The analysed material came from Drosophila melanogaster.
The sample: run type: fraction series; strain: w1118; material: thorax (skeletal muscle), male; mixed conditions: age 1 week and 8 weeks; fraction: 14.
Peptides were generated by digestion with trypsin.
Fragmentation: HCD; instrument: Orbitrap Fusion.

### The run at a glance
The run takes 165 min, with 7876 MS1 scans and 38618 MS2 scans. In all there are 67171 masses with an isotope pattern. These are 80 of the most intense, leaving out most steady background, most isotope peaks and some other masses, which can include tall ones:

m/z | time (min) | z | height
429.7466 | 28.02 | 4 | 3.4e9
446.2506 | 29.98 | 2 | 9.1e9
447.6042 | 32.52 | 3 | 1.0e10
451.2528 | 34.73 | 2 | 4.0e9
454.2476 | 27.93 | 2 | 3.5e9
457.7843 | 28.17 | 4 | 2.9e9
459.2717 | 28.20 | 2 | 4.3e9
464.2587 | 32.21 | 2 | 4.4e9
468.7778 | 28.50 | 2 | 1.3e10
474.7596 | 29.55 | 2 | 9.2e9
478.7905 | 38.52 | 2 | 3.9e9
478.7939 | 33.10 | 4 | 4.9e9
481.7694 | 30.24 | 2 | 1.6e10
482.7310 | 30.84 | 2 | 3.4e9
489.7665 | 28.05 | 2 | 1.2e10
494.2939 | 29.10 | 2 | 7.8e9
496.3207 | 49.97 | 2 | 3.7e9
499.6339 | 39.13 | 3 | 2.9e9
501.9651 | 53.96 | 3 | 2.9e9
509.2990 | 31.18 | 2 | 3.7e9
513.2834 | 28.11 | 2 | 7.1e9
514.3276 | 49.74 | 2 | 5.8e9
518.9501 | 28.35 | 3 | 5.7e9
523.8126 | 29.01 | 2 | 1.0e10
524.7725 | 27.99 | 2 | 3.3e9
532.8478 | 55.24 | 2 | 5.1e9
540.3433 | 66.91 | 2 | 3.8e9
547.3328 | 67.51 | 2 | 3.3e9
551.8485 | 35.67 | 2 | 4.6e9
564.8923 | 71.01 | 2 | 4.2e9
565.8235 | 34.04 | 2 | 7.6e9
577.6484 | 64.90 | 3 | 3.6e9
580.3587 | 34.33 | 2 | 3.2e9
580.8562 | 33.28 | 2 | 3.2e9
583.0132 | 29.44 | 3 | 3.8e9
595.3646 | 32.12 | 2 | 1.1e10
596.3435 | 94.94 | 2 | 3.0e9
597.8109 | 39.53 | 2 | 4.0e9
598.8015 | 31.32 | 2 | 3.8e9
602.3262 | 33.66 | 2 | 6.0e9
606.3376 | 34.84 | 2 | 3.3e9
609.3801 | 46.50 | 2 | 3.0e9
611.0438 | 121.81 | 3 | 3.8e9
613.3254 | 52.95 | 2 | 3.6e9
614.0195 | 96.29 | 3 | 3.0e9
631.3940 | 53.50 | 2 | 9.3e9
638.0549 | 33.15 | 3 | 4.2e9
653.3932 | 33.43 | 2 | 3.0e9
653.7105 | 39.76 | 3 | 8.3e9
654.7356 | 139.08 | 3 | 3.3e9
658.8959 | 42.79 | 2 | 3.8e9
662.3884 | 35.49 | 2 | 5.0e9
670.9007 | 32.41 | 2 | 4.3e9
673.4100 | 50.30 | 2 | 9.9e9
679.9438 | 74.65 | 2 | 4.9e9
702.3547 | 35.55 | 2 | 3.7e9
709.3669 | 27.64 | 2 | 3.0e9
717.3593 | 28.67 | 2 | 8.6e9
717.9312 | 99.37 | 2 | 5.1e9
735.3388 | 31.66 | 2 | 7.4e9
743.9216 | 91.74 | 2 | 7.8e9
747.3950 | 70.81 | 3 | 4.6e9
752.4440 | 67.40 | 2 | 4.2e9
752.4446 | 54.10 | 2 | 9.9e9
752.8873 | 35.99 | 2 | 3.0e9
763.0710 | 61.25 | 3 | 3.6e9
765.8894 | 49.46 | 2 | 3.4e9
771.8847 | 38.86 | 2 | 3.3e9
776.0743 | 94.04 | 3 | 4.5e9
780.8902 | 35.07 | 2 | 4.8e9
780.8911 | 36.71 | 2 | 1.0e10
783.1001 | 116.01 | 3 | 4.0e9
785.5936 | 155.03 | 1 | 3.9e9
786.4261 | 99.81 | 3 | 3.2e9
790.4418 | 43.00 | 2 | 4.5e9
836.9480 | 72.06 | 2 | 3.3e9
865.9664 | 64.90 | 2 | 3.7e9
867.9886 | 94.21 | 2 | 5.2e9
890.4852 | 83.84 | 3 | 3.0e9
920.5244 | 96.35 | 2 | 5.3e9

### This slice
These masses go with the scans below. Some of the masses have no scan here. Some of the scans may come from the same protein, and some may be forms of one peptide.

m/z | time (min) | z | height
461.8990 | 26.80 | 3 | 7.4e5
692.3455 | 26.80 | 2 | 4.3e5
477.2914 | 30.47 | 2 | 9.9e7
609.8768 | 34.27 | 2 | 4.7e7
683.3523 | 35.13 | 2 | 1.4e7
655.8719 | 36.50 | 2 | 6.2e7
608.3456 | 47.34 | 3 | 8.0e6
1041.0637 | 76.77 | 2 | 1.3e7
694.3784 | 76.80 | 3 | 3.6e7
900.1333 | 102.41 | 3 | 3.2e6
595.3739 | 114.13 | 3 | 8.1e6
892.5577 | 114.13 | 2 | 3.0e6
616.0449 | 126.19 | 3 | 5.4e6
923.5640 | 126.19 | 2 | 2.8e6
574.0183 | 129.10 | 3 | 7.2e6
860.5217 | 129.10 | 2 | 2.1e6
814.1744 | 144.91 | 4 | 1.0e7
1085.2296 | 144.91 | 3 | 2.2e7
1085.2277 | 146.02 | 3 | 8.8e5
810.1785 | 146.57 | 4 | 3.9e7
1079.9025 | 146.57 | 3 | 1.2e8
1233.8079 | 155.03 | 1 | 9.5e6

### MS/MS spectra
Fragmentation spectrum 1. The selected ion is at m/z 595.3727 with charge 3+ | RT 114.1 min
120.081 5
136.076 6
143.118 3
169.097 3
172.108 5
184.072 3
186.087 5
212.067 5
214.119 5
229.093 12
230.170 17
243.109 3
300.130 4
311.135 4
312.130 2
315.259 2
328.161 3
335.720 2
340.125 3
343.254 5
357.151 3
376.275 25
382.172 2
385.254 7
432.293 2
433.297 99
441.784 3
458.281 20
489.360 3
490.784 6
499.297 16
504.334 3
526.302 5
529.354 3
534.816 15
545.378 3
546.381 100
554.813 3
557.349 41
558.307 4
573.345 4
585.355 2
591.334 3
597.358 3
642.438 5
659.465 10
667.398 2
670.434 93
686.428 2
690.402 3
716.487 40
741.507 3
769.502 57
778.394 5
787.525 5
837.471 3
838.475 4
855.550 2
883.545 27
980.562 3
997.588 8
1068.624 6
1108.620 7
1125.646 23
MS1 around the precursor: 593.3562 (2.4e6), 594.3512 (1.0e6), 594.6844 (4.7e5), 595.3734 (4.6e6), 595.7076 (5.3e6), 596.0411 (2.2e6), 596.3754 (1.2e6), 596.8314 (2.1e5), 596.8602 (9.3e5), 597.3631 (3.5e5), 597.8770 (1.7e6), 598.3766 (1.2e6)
Fragment ions:
mz,ion
546.381,y3
433.297,y2
670.434,b4
769.502,b5
557.349,b3
716.487,y5
883.545,b6
376.275,y1
1125.646,b9
458.281,b2
230.170,whole tag
229.093,internal-NN
659.465,y4
997.588,b7
1108.620,b9-NH3
1068.624,b8
787.525,y6
186.087,internal-NA
214.119,internal-VN
642.438,y4-NH3
343.254,b1
300.130,internal-NNA
529.354,a3
741.507,a5
980.562,b7-NH3
328.161,internal-VNN
243.109,internal-NAG
357.151,internal-NNAG
855.550,a6
315.259,a1
Top candidate: [+229.1629]-IDVLVNNAGILGK[+229.1629]
Assignment confidence: very high, 99%
Alternative assignments: none found
From: RH05486p (CG3699, Q5BII6)

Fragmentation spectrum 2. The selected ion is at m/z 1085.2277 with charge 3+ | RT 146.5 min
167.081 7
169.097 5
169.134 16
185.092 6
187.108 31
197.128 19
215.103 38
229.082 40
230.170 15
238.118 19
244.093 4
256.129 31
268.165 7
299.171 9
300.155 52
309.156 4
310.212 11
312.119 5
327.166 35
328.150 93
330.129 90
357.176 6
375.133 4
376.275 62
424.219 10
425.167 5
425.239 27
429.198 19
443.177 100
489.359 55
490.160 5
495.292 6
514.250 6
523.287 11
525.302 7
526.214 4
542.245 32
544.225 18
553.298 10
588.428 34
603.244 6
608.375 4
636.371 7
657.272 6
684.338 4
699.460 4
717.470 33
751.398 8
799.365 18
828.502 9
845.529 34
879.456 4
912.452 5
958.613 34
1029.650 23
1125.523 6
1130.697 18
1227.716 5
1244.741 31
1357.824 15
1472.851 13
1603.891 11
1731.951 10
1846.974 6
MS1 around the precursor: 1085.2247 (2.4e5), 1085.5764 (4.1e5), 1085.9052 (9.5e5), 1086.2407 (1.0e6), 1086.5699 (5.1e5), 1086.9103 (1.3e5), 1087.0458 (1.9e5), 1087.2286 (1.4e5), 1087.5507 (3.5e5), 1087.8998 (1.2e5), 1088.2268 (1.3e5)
Fragment ions:
mz,ion
443.177,b4
328.150,b3
330.129,internal-DVD
376.275,y1
489.359,y2
300.155,a3
229.082,b2
215.103,internal-DV
327.166,internal-PSAA
588.428,y3
845.529,y5
958.613,y6
717.470,y4
542.245,b5
256.129,internal-PSA
187.108,internal-DV-CO
1244.741,y9
425.239,internal-PVLD
1029.650,y7
197.128,internal-VP
429.198,internal-DVDV
238.118,internal-PSA-H2O
1130.697,y8
169.134,internal-VP-CO
230.170,whole tag
1357.824,y10
1472.851,y11
310.212,internal-PVL
523.287,internal-PSAAPV
553.298,internal-PVLDGA
424.219,internal-PSAAP
828.502,y5-NH3
167.081,internal-PS-H2O
268.165,internal-APV
185.092,internal-PS
514.250,a5
357.176,internal-QEV
657.272,b6
425.167,b4-H2O
1227.716,y9-NH3
169.097,internal-AP
699.460,y4-H2O
244.093,internal-DGA
Top candidate: [+42.0106]-ADVDVDVPSAAPVLDGAM[+15.9949]DINTALQEVLK[+229.1629]
Assignment confidence: high, 85%
Alternative assignments: [+42.0106]-ADVDVDVP[+15.9949]SAAPVLDGAMDINTALQEVLK[+229.1629], very low, 5%; [+42.0106]-ADVDVDVPSAAP[+15.9949]VLDGAMDINTALQEVLK[+229.1629], very low, 5%
From: Small ribosomal subunit protein eS12 (RpS12, P80455)

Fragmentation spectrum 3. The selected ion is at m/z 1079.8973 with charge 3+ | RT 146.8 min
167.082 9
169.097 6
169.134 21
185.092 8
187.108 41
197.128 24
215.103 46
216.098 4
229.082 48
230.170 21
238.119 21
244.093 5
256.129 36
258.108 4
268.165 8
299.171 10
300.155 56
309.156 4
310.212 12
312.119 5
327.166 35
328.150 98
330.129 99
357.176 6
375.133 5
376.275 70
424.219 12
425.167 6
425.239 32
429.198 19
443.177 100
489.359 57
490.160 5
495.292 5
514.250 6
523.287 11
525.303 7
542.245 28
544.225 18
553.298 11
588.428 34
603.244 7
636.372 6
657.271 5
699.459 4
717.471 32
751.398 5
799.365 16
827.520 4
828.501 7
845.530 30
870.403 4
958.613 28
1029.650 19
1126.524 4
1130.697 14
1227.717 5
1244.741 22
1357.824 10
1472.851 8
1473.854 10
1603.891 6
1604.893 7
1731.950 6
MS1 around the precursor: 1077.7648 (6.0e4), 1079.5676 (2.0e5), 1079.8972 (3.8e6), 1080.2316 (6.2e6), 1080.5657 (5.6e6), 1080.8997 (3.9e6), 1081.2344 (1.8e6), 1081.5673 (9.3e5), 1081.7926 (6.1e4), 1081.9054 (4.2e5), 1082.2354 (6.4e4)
Relative to scan 2, this peptide measures about 15.99 Da lighter. Shared peaks include scan 2's y4, y5, y6, y7, y8, y9, y10 and y11.
Fragment ions:
mz,ion
443.177,b4
330.129,internal-DVD
328.150,b3
376.275,y1
489.359,y2
300.155,a3
229.082,b2
215.103,internal-DV
187.108,internal-DV-CO
256.129,internal-PSA
327.166,internal-PSAA
588.428,y3
425.239,internal-PVLD
717.471,y4
845.530,y5
542.245,b5
958.613,y6
197.128,internal-VP
1244.741,y9
230.170,whole tag
169.134,internal-VP-CO
238.119,internal-PSA-H2O
1029.650,y7
429.198,internal-DVDV
1130.697,y8
310.212,internal-PVL
424.219,internal-PSAAP
523.287,internal-PSAAPV
553.298,internal-PVLDGA
1357.824,y10
1473.854,y11 13C
167.082,internal-PS-H2O
1472.851,y11
268.165,internal-APV
185.092,internal-PS
1604.893,y12 13C
828.501,y5-NH3
1603.891,y12
169.097,internal-AP
357.176,internal-QEV
425.167,b4-H2O
1731.950,y14
514.250,a5
657.271,b6
244.093,internal-DGA
375.133,internal-DGAM
1227.717,y9-NH3
699.459,y4-H2O
827.520,y5-H2O
216.098,internal-NT
258.108,internal-QE
Top candidate: [+42.0106]-ADVDVDVPSAAPVLDGAMDINTALQEVLK[+229.1629]
Assignment confidence: very high, 99%
Alternative assignments: none found
From: Small ribosomal subunit protein eS12 (RpS12, P80455)

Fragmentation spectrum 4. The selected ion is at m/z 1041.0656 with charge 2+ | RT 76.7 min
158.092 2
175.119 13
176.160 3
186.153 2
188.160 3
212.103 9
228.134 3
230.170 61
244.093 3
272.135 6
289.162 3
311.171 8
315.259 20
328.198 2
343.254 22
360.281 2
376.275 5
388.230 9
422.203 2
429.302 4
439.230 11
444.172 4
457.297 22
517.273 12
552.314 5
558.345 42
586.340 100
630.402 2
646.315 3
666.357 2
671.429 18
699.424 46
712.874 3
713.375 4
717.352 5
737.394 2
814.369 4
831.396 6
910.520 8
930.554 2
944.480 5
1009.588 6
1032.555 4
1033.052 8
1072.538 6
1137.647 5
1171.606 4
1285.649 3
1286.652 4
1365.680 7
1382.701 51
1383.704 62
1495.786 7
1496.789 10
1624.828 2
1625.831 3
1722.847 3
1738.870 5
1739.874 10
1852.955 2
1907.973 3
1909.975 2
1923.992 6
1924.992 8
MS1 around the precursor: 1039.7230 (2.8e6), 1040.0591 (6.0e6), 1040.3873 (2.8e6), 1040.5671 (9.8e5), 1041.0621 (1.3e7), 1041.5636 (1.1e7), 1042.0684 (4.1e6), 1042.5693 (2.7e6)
Fragment ions:
mz,ion
586.340,b3
1383.704,y12 13C
230.170,whole tag
1382.701,y12
699.424,b4
558.345,a3
343.254,b1
457.297,b2
315.259,a1
671.429,a4
175.119,y1
517.273,y4
439.230,internal-PNVQ
1496.789,y13 13C
1739.874,y15 13C
388.230,y3
212.103,internal-PN
1033.052,precursor-NH3^2 13C
311.171,internal-PNV
910.520,b6
1495.786,y13
1365.680,y12-NH3
272.135,y2-NH3
831.396,y7
1009.588,b7
1072.538,y9
552.314,internal-PNVQI
944.480,y8
717.352,y6
1137.647,b8
1738.870,y15
1171.606,y10
814.369,y7-NH3
1032.555,precursor-NH3^2
1286.652,y11 13C
444.172,internal-NAEE
429.302,a2
1285.649,y11
244.093,internal-NE
289.162,y2
1625.831,y14 13C
646.315,y5
228.134,internal-VQ
1624.828,y14
158.092,y1-NH3
666.357,internal-PNVQIN
Top candidate: [+229.1629]-INEIPNVQINAEEVNR
Assignment confidence: very high, 99%
Alternative assignments: none found
From: E3 ubiquitin-protein ligase Iruka (Iru, Q9VHI7)

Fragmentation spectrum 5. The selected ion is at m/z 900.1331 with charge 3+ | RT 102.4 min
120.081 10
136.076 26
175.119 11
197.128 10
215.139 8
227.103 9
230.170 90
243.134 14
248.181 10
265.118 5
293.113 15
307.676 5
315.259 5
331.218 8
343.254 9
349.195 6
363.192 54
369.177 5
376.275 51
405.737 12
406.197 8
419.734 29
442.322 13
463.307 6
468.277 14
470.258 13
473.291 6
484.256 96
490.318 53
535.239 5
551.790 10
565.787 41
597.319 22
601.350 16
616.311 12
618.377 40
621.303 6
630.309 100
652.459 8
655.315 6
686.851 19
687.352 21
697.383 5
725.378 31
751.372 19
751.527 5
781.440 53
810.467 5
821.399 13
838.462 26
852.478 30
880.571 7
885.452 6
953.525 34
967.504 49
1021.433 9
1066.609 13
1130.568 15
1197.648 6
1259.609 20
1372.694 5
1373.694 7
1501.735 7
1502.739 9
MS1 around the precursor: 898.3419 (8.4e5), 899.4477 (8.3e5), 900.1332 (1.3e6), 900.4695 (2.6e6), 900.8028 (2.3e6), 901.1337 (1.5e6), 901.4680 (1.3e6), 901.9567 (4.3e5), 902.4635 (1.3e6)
Fragment ions:
mz,ion
630.309,b8^2
484.256,b6^2
230.170,whole tag
363.192,b4^2
490.318,y2
781.440,y4
376.275,y1
967.504,b6
565.787,b7^2
618.377,y3
953.525,y6
725.378,b4
852.478,y5
419.734,b5^2
136.076,imm Y
838.462,b5
597.319,b3
687.352,b9^2 13C
1259.609,b8
686.851,b9^2
751.372,b10^2
601.350,y3-NH3
1130.568,b7
293.113,internal-EY
468.277,b2
243.134,internal-LE
1066.609,y7
197.128,internal-LT-H2O
1502.739,b10 13C
215.139,internal-LT
406.197,internal-LEY
331.218,b1
1501.735,b10
1373.694,b9 13C
1197.648,y8
621.303,b8-H2O^2
473.291,y2-NH3
1372.694,b9
265.118,internal-EY-CO
810.467,a5
697.383,a4
535.239,internal-LEYE
Top candidate: [+229.1629]-THEQLEYELEMLTAYQNK[+229.1629]
Assignment confidence: very high, 99%
Alternative assignments: none found
From: Serine/threonine-protein kinase Tao (Tao, Q0KHQ5)

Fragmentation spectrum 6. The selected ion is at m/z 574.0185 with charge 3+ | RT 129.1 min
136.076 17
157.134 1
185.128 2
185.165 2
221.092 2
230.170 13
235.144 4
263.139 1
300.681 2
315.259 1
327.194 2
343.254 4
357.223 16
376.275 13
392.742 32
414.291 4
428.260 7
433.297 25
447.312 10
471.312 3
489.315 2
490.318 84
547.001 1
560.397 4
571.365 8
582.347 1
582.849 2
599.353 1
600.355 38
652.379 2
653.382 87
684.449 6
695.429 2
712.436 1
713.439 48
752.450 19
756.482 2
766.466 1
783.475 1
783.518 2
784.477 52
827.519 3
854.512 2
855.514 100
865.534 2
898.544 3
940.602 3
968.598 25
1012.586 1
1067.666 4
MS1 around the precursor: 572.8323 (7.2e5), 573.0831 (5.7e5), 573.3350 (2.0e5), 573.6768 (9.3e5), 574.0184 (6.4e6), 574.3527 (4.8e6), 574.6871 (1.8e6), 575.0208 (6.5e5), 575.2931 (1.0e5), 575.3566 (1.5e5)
Fragment ions:
mz,ion
855.514,b7
653.382,y4
490.318,y3
784.477,b6
713.439,b5
600.355,b4
968.598,b8
433.297,y2
752.450,y5
136.076,imm Y
230.170,whole tag
376.275,y1
235.144,internal-VY-CO
343.254,b1
414.291,b2
1067.666,b9
827.519,a7
940.602,a8
471.312,b3
865.534,y6
221.092,internal-YG
756.482,a6
185.128,internal-LA
327.194,y4^2
695.429,b5-H2O
315.259,a1
766.466,b6-H2O
263.139,internal-VY
157.134,internal-LA-CO
582.347,b4-H2O
Top candidate: [+229.1629]-LAGELAALVYGGK[+229.1629]
Assignment confidence: very high, 99%
Alternative assignments: none found
From: Carboxypeptidase (Dmel\CG31823, Q8IP31)

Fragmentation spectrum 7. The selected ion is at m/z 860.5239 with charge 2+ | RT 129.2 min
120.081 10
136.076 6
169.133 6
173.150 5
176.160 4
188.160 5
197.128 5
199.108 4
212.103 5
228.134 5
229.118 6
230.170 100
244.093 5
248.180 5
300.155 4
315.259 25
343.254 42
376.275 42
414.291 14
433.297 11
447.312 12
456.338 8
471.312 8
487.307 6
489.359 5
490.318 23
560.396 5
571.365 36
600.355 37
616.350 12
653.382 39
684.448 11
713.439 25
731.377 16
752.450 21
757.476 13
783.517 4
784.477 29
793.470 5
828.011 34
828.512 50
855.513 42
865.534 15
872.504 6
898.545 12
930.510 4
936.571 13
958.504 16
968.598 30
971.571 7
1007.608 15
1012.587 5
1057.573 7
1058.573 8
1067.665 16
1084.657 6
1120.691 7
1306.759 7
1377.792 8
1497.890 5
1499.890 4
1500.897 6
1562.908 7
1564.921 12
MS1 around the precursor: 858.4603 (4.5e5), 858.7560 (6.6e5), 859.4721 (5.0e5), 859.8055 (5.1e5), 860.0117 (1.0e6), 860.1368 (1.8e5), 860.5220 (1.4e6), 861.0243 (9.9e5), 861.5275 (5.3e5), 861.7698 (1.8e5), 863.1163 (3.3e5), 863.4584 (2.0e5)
Same neutral mass as scan 6, at another charge and at about the same time. Recurring here: that scan's b8, b9, y1, y2, y3, y4, y5 and y6.
Fragment ions:
mz,ion
230.170,whole tag
855.513,b7
376.275,y1
343.254,b1
653.382,y4
600.355,b4
968.598,b8
784.477,b6
713.439,b5
315.259,a1
490.318,y3
752.450,y5
1067.665,b9
865.534,y6
1007.608,y8
414.291,b2
936.571,y7
433.297,y2
1377.792,y12
471.312,b3
1120.691,y9
1306.759,y11
136.076,imm Y
300.155,internal-GEL
Top candidate: [+229.1629]-LAGELAALVYGGK[+229.1629]
Assignment confidence: very high, 99%
Alternative assignments: none found
From: Carboxypeptidase (Dmel\CG31823, Q8IP31)

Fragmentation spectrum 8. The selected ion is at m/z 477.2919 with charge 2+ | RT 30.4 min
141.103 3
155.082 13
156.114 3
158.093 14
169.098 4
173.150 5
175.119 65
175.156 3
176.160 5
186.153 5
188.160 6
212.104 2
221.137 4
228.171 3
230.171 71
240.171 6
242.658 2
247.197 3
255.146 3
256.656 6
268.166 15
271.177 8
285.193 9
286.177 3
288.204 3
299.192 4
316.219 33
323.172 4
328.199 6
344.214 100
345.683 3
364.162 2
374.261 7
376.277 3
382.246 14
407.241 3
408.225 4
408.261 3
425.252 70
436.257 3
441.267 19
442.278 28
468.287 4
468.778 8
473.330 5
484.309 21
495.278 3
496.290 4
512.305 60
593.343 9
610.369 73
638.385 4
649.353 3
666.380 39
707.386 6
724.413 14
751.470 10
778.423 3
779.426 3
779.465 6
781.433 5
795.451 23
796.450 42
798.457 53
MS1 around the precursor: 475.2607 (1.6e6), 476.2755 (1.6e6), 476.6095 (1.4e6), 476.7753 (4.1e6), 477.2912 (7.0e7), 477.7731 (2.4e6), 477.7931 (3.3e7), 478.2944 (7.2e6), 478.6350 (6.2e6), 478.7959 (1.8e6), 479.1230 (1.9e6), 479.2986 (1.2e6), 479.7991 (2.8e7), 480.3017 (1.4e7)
Fragment ions:
mz,ion
344.214,b1
610.369,y6
230.171,whole tag
425.252,y4-NH3
175.119,y1
512.305,b3
666.380,b5
316.219,a1
442.278,y4
484.309,a3
441.267,b2
268.166,internal-PGL
158.093,y1-NH3
155.082,internal-PG
751.470,a6
593.343,y6-NH3
468.778,precursor-NH3^2
271.177,y2-NH3
328.199,y3-NH3
779.465,b6
169.098,internal-PA
638.385,a5
323.172,internal-PAPG
496.290,y5-NH3
468.287,precursor-H2O^2
495.278,b3-NH3
436.257,internal-PAPGL
288.204,y2
141.103,internal-PA-CO
649.353,b5-NH3
Top candidate: [+229.1629]-NPAPGLR
Assignment confidence: very high, 98%
Alternative assignments: none found
From: Elongation factor Tu, mitochondrial (mEFTu2, Q7K3V6)

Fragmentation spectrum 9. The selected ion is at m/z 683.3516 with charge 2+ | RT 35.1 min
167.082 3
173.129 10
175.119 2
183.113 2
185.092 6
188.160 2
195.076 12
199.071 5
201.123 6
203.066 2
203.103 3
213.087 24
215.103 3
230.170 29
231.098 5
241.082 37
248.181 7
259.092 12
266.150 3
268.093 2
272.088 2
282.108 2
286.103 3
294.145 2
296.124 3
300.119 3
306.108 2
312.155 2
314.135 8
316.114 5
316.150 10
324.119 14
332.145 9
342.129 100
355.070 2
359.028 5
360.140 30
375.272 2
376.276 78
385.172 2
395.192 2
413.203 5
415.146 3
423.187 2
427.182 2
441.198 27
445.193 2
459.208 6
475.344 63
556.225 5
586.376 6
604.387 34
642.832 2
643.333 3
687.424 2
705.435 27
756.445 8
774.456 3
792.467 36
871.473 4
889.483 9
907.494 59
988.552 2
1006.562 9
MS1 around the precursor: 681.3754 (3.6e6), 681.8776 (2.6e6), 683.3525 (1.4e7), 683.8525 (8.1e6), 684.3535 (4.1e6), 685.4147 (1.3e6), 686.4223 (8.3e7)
Fragment ions:
mz,ion
342.129,b3-H2O
376.276,y1
475.344,y2
907.494,y6
241.082,b2-H2O
792.467,y5
604.387,y3
360.140,b3
230.170,whole tag
441.198,b4-H2O
705.435,y4
259.092,b2
173.129,internal-TV-CO
316.150,internal-TVD
889.483,y6-H2O
1006.562,y7
332.145,a3
586.376,y3-H2O
201.123,internal-TV
459.208,b4
556.225,b5-H2O
231.098,a2
215.103,internal-VD
774.456,y5-H2O
687.424,y4-H2O
445.193,internal-ETVD
988.552,y7-H2O
203.066,internal-DS
183.113,internal-TV-H2O
Top candidate: [+42.0106]-SETVDSTEVK[+229.1629]
Assignment confidence: very high, 99%
Alternative assignments: none found
From: m7GpppX diphosphatase (Dcps, Q9VNH5)

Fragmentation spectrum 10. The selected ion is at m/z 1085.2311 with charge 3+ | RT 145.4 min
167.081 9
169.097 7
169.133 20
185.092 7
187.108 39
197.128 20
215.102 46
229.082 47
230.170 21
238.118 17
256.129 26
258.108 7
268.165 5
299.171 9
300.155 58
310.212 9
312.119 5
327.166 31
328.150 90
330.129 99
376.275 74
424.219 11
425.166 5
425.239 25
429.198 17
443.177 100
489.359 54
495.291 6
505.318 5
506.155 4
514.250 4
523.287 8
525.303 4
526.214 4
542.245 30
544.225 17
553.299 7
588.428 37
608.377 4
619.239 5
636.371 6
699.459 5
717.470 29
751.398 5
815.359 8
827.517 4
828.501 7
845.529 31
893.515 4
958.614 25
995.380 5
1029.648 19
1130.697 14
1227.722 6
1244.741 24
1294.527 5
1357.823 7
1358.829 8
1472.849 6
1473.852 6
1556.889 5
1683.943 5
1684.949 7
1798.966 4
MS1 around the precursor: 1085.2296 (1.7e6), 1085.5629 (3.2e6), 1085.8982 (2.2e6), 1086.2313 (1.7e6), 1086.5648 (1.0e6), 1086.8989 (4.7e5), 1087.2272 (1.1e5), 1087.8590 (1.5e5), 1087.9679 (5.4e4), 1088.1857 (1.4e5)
The same precursor as scan 2. The peaks in common include scan 2's y4, y5, y6, y7, y8, y9, y10 and y11.
Fragment ions:
mz,ion
443.177,b4
330.129,internal-DVD
328.150,b3
376.275,y1
300.155,a3
489.359,y2
229.082,b2
215.102,internal-DV
187.108,internal-DV-CO
588.428,y3
845.529,y5
327.166,internal-PSAA
542.245,b5
717.470,y4
256.129,internal-PSA
958.614,y6
425.239,internal-PVLD
1244.741,y9
230.170,whole tag
169.133,internal-VP-CO
197.128,internal-VP
1029.648,y7
238.118,internal-PSA-H2O
429.198,internal-DVDV
1130.697,y8
424.219,internal-PSAAP
310.212,internal-PVL
167.081,internal-PS-H2O
523.287,internal-PSAAPV
1358.829,y10 13C
1357.823,y10
258.108,internal-QE
828.501,y5-NH3
553.299,internal-PVLDGA
169.097,internal-AP
1684.949,y14-CH4SO 13C
185.092,internal-PS
1473.852,y11 13C
1472.849,y11
1227.722,y9-NH3
1683.943,y14-CH4SO
268.165,internal-APV
699.459,y4-H2O
425.166,b4-H2O
827.517,y5-H2O
514.250,a5
1798.966,y15-CH4SO
Top candidate: [+42.0106]-ADVDVDVPSAAPVLDGAM[+15.9949]DINTALQEVLK[+229.1629]
Assignment confidence: very high, 98%
Alternative assignments: none found
From: Small ribosomal subunit protein eS12 (RpS12, P80455)

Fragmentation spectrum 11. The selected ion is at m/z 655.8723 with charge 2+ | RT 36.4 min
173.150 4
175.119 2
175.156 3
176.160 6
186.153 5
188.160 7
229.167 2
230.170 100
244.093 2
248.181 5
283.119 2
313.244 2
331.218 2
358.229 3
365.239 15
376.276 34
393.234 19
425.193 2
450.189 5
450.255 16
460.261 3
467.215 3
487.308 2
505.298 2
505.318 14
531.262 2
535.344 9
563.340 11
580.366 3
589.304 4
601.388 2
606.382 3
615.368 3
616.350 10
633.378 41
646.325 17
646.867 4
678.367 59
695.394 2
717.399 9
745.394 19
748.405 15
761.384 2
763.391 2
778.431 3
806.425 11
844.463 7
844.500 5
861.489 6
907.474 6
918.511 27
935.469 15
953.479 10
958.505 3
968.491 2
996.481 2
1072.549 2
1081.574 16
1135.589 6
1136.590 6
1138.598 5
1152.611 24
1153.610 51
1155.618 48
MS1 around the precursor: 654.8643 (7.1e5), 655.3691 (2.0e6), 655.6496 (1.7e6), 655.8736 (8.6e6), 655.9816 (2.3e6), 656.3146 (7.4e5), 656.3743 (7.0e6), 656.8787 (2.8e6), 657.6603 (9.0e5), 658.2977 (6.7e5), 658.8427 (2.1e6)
Fragment ions:
mz,ion
230.170,whole tag
678.367,b4
633.378,y3
376.276,y1
918.511,y6
393.234,b1
450.255,b2
365.239,a1
748.405,y4
935.469,b6
505.318,y2
563.340,b3
806.425,b5
616.350,y3-NH3
535.344,a3
844.463,y5-NH3
907.474,a6
861.489,y5
646.867,precursor-H2O^2
615.368,y3-H2O
778.431,a5
244.093,internal-DQ
487.308,y2-H2O
Top candidate: [+229.1629]-YGLDQEK[+229.1629]
Assignment confidence: very high, 99%
Alternative assignments: none found
From: CAAX prenyl protease (ste24a, Q7K172)

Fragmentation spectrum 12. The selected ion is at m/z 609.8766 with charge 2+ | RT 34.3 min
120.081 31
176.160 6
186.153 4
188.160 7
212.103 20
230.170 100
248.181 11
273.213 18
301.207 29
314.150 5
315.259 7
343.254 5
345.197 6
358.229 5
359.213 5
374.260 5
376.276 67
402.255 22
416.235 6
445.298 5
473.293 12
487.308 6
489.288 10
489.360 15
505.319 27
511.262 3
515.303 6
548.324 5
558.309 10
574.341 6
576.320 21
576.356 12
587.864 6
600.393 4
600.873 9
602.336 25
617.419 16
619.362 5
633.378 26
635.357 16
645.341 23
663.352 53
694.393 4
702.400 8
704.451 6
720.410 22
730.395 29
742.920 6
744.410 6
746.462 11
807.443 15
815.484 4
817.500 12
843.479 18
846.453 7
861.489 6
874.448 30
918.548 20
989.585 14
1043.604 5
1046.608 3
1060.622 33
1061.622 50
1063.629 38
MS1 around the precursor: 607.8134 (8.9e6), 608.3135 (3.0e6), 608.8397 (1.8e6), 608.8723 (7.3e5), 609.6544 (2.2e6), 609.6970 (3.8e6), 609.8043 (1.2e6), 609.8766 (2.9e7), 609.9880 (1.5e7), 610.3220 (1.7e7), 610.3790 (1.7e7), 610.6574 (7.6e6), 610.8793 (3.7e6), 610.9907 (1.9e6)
Fragment ions:
mz,ion
230.170,whole tag
376.276,y1
843.479,b6
600.873,precursor-H2O^2
416.235,b2
515.303,b3
704.451,y4
744.410,b5
345.197,b1
487.308,a3
815.484,a6
Top candidate: [+229.1629]-DAVTQVK[+229.1629]
Assignment confidence: moderate, 65%
Alternative assignments: none found
From: Cathepsin F (CtsF, Q9VN93), if the peptide is right

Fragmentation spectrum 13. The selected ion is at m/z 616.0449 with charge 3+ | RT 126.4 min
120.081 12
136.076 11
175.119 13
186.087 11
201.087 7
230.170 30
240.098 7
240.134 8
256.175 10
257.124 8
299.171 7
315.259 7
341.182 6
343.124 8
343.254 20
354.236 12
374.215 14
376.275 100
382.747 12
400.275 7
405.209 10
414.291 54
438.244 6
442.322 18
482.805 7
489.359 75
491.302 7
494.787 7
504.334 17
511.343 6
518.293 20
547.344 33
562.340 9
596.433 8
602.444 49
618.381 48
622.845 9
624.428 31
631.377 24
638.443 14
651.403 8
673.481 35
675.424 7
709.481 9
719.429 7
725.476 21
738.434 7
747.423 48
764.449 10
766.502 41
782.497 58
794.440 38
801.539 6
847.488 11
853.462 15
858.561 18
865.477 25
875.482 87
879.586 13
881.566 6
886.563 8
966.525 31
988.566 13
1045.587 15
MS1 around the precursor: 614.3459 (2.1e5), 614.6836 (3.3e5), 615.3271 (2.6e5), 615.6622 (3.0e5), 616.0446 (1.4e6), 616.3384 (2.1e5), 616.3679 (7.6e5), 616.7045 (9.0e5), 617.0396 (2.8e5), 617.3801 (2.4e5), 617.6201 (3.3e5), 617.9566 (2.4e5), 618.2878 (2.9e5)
Fragment ions:
mz,ion
376.275,y1
875.482,b6
489.359,y2
602.444,y3
618.381,b4
747.423,b5
673.481,y4
547.344,b3
230.170,whole tag
343.254,b1
858.561,y6
1045.587,b8
988.566,b7
120.081,imm F
847.488,a6
186.087,internal-GQ
257.124,internal-GQA
201.087,internal-AE
315.259,a1
299.171,internal-QLG
400.275,b2
719.429,a5
801.539,y5
Top candidate: [+229.1629]-LGFAEQLGQALIK[+229.1629]
Assignment confidence: very high, 99%
Alternative assignments: none found
From: CAAX prenyl protease (ste24a, Q7K172)

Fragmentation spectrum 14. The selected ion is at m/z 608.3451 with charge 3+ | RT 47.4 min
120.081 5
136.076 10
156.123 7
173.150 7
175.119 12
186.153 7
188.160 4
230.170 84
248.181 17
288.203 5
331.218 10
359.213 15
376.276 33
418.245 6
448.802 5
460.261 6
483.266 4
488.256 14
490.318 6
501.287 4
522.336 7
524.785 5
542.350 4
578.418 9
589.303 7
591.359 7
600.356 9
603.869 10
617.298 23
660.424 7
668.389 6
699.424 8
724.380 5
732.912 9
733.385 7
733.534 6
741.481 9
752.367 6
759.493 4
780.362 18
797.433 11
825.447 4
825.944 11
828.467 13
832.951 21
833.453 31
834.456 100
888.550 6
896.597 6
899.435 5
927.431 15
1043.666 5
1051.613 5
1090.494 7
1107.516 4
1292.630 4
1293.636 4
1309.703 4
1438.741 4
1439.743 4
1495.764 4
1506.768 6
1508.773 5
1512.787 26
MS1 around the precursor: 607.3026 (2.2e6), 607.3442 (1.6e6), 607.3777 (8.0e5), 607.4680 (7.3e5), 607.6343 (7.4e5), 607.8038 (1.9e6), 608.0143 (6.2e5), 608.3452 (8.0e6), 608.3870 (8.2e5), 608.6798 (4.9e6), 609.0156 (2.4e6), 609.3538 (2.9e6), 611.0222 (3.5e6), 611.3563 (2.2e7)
Fragment ions:
mz,ion
230.170,whole tag
376.276,y1
617.298,b3
780.362,b4
359.213,b1
927.431,b5
488.256,b2
603.869,y5^2
331.218,a1
136.076,imm Y
732.912,y7^2
1090.494,b6
589.303,a3
522.336,y4^2
752.367,a4
896.597,y3
668.389,y6^2
460.261,a2
733.534,y2
899.435,a5
120.081,imm F
1043.666,y4
448.802,y3^2
724.380,b7^2
Top candidate: [+229.1629]-EEEYFYK[+229.1629]K[+229.1629]
Assignment confidence: very high, 99%
Alternative assignments: none found
From: ATP synthase F1 subunit epsilon (BcDNA:RE33866, Q0E8X8)
Likely also present: [+229.1629]-AEAVVEHTVAVNK[+229.1629], 3+, precursor 609.02. Ions: y2 490.318, b3 501.287, b4 600.356, y4 660.424, b5 699.424, y5 759.493, b6 828.467

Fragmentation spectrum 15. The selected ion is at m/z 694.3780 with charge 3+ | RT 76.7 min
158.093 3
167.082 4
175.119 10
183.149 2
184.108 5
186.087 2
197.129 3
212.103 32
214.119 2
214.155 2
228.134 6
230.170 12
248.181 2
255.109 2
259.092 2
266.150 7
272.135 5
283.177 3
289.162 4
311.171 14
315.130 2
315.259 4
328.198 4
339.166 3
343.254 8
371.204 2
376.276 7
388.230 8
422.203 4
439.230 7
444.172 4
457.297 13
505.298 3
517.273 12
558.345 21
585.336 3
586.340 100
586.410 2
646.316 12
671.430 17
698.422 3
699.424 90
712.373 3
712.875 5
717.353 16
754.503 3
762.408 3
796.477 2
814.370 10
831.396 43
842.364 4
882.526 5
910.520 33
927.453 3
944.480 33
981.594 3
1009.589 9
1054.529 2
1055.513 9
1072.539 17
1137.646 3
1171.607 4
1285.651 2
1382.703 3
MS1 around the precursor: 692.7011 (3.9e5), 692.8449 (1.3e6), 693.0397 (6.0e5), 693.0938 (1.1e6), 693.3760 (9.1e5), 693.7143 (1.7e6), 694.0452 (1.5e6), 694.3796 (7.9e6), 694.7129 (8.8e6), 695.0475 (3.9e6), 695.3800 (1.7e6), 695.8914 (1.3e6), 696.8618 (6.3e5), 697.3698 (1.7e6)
Same neutral mass as scan 4, at another charge and at about the same time. The peaks in common include that scan's y5, y6, y7, y8, y9, y10, y11 and y12.
Fragment ions:
mz,ion
586.340,b3
699.424,b4
831.396,y7
910.520,b6
944.480,y8
212.103,internal-PN
558.345,a3
671.430,a4
1072.539,y9
717.353,y6
311.171,internal-PNV
457.297,b2
230.170,whole tag
517.273,y4
646.316,y5
814.370,y7-NH3
175.119,y1
1055.513,y9-NH3
1009.589,b7
388.230,y3
343.254,b1
439.230,internal-PNVQ
228.134,internal-VQ
272.135,y2-NH3
882.526,a6
184.108,internal-PN-CO
1171.607,y10
444.172,internal-NAEE
289.162,y2
315.259,a1
1137.646,b8
1382.703,y12
927.453,y8-NH3
981.594,a7
158.093,y1-NH3
315.130,internal-NAE
1285.651,y11
1054.529,y9-H2O
186.087,internal-NA
371.204,y3-NH3
259.092,internal-EE
214.119,internal-NV
796.477,b5
Top candidate: [+229.1629]-INEIPNVQINAEEVNR
Assignment confidence: very high, 99%
Alternative assignments: none found
From: E3 ubiquitin-protein ligase Iruka (Iru, Q9VHI7)

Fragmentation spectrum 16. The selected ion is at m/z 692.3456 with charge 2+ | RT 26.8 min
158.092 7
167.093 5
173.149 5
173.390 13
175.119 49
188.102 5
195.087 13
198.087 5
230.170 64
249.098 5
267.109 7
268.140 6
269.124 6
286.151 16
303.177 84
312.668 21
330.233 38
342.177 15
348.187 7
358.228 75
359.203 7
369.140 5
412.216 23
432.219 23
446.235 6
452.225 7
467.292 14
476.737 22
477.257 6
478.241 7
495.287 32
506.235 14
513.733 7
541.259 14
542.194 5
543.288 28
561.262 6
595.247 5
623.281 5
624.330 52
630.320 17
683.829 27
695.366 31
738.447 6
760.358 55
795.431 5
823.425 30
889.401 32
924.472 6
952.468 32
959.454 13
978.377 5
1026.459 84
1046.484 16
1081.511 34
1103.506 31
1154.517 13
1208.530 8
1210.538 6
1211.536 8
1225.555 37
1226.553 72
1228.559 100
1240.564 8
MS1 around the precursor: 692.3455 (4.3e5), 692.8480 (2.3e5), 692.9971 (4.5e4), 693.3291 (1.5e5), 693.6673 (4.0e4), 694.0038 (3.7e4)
Fragment ions:
mz,ion
1026.459,y8
303.177,y2
358.228,b1
230.170,whole tag
760.358,y6
624.330,b3
175.119,y1
330.233,a1
1081.511,b7
952.468,b6
889.401,y7
495.287,b2
695.366,b4
823.425,b5
683.829,precursor-NH3^2
412.216,b5^2
432.219,y3
476.737,b6^2
286.151,y2-NH3
541.259,b7^2
467.292,a2
267.109,internal-HE
348.187,b4^2
513.733,y8^2
158.092,y1-NH3
561.262,y4
924.472,a6
249.098,internal-HE-H2O
795.431,a5
Top candidate: [+229.1629]-QHEAQEEQR
Assignment confidence: very high, 99%
Alternative assignments: none found
From: Serine/threonine-protein kinase Tao (Tao, Q0KHQ5)

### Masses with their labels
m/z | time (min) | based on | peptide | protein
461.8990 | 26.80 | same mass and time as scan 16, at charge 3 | [+229.1629]-QHEAQEEQR | Tao
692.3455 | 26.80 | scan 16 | [+229.1629]-QHEAQEEQR | Tao
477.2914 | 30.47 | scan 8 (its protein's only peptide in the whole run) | [+229.1629]-NPAPGLR | mEFTu2 (rests on one peptide)
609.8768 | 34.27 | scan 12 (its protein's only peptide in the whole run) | [+229.1629]-DAVTQVK[+229.1629] (uncertain) | CtsF, if the peptide is right (rests on one peptide)
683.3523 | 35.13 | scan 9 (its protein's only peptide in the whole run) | [+42.0106]-SETVDSTEVK[+229.1629] | Dcps (rests on one peptide)
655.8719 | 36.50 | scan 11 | [+229.1629]-YGLDQEK[+229.1629] | ste24a
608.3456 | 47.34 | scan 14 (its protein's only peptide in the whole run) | [+229.1629]-EEEYFYK[+229.1629]K[+229.1629] | ATP synthase F1 subunit epsilon (Q0E8X8) (rests on one peptide)
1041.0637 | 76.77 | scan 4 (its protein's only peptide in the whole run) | [+229.1629]-INEIPNVQINAEEVNR | Iru (rests on one peptide)
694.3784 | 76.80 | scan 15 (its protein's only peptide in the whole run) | [+229.1629]-INEIPNVQINAEEVNR | Iru (rests on one peptide)
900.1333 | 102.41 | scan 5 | [+229.1629]-THEQLEYELEMLTAYQNK[+229.1629] | Tao
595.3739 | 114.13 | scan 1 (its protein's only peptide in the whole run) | [+229.1629]-IDVLVNNAGILGK[+229.1629] | RH05486p (Q5BII6) (rests on one peptide)
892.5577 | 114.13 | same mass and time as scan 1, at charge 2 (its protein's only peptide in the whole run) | [+229.1629]-IDVLVNNAGILGK[+229.1629] | RH05486p (Q5BII6) (rests on one peptide)
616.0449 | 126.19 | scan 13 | [+229.1629]-LGFAEQLGQALIK[+229.1629] | ste24a
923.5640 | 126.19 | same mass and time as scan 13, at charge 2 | [+229.1629]-LGFAEQLGQALIK[+229.1629] | ste24a
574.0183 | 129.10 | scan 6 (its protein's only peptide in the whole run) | [+229.1629]-LAGELAALVYGGK[+229.1629] | Carboxypeptidase (Q8IP31) (rests on one peptide)
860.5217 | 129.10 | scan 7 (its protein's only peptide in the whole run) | [+229.1629]-LAGELAALVYGGK[+229.1629] | Carboxypeptidase (Q8IP31) (rests on one peptide)
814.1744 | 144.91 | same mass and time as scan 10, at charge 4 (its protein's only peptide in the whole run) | [+42.0106]-ADVDVDVPSAAPVLDGAM[+15.9949]DINTALQEVLK[+229.1629] | RpS12 (rests on one peptide)
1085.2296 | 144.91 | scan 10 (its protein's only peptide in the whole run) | [+42.0106]-ADVDVDVPSAAPVLDGAM[+15.9949]DINTALQEVLK[+229.1629] | RpS12 (rests on one peptide)
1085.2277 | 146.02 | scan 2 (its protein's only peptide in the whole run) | [+42.0106]-ADVDVDVPSAAPVLDGAM[+15.9949]DINTALQEVLK[+229.1629] (site uncertain) | RpS12 (rests on one peptide)
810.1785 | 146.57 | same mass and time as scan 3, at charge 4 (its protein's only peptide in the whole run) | [+42.0106]-ADVDVDVPSAAPVLDGAMDINTALQEVLK[+229.1629] | RpS12 (rests on one peptide)
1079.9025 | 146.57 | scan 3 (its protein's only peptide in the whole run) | [+42.0106]-ADVDVDVPSAAPVLDGAMDINTALQEVLK[+229.1629] | RpS12 (rests on one peptide)
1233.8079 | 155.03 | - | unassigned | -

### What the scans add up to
- Scans 5 and 16: 2 peptides of Serine/threonine-protein kinase Tao (Tao, Q0KHQ5). These scans cover residues 705-713 and 912-929 of its 1039 residues.
- Scans 11 and 13: 2 peptides of CAAX prenyl protease (ste24a, Q7K172). These scans cover residues 60-66 and 397-409 of its 451 residues.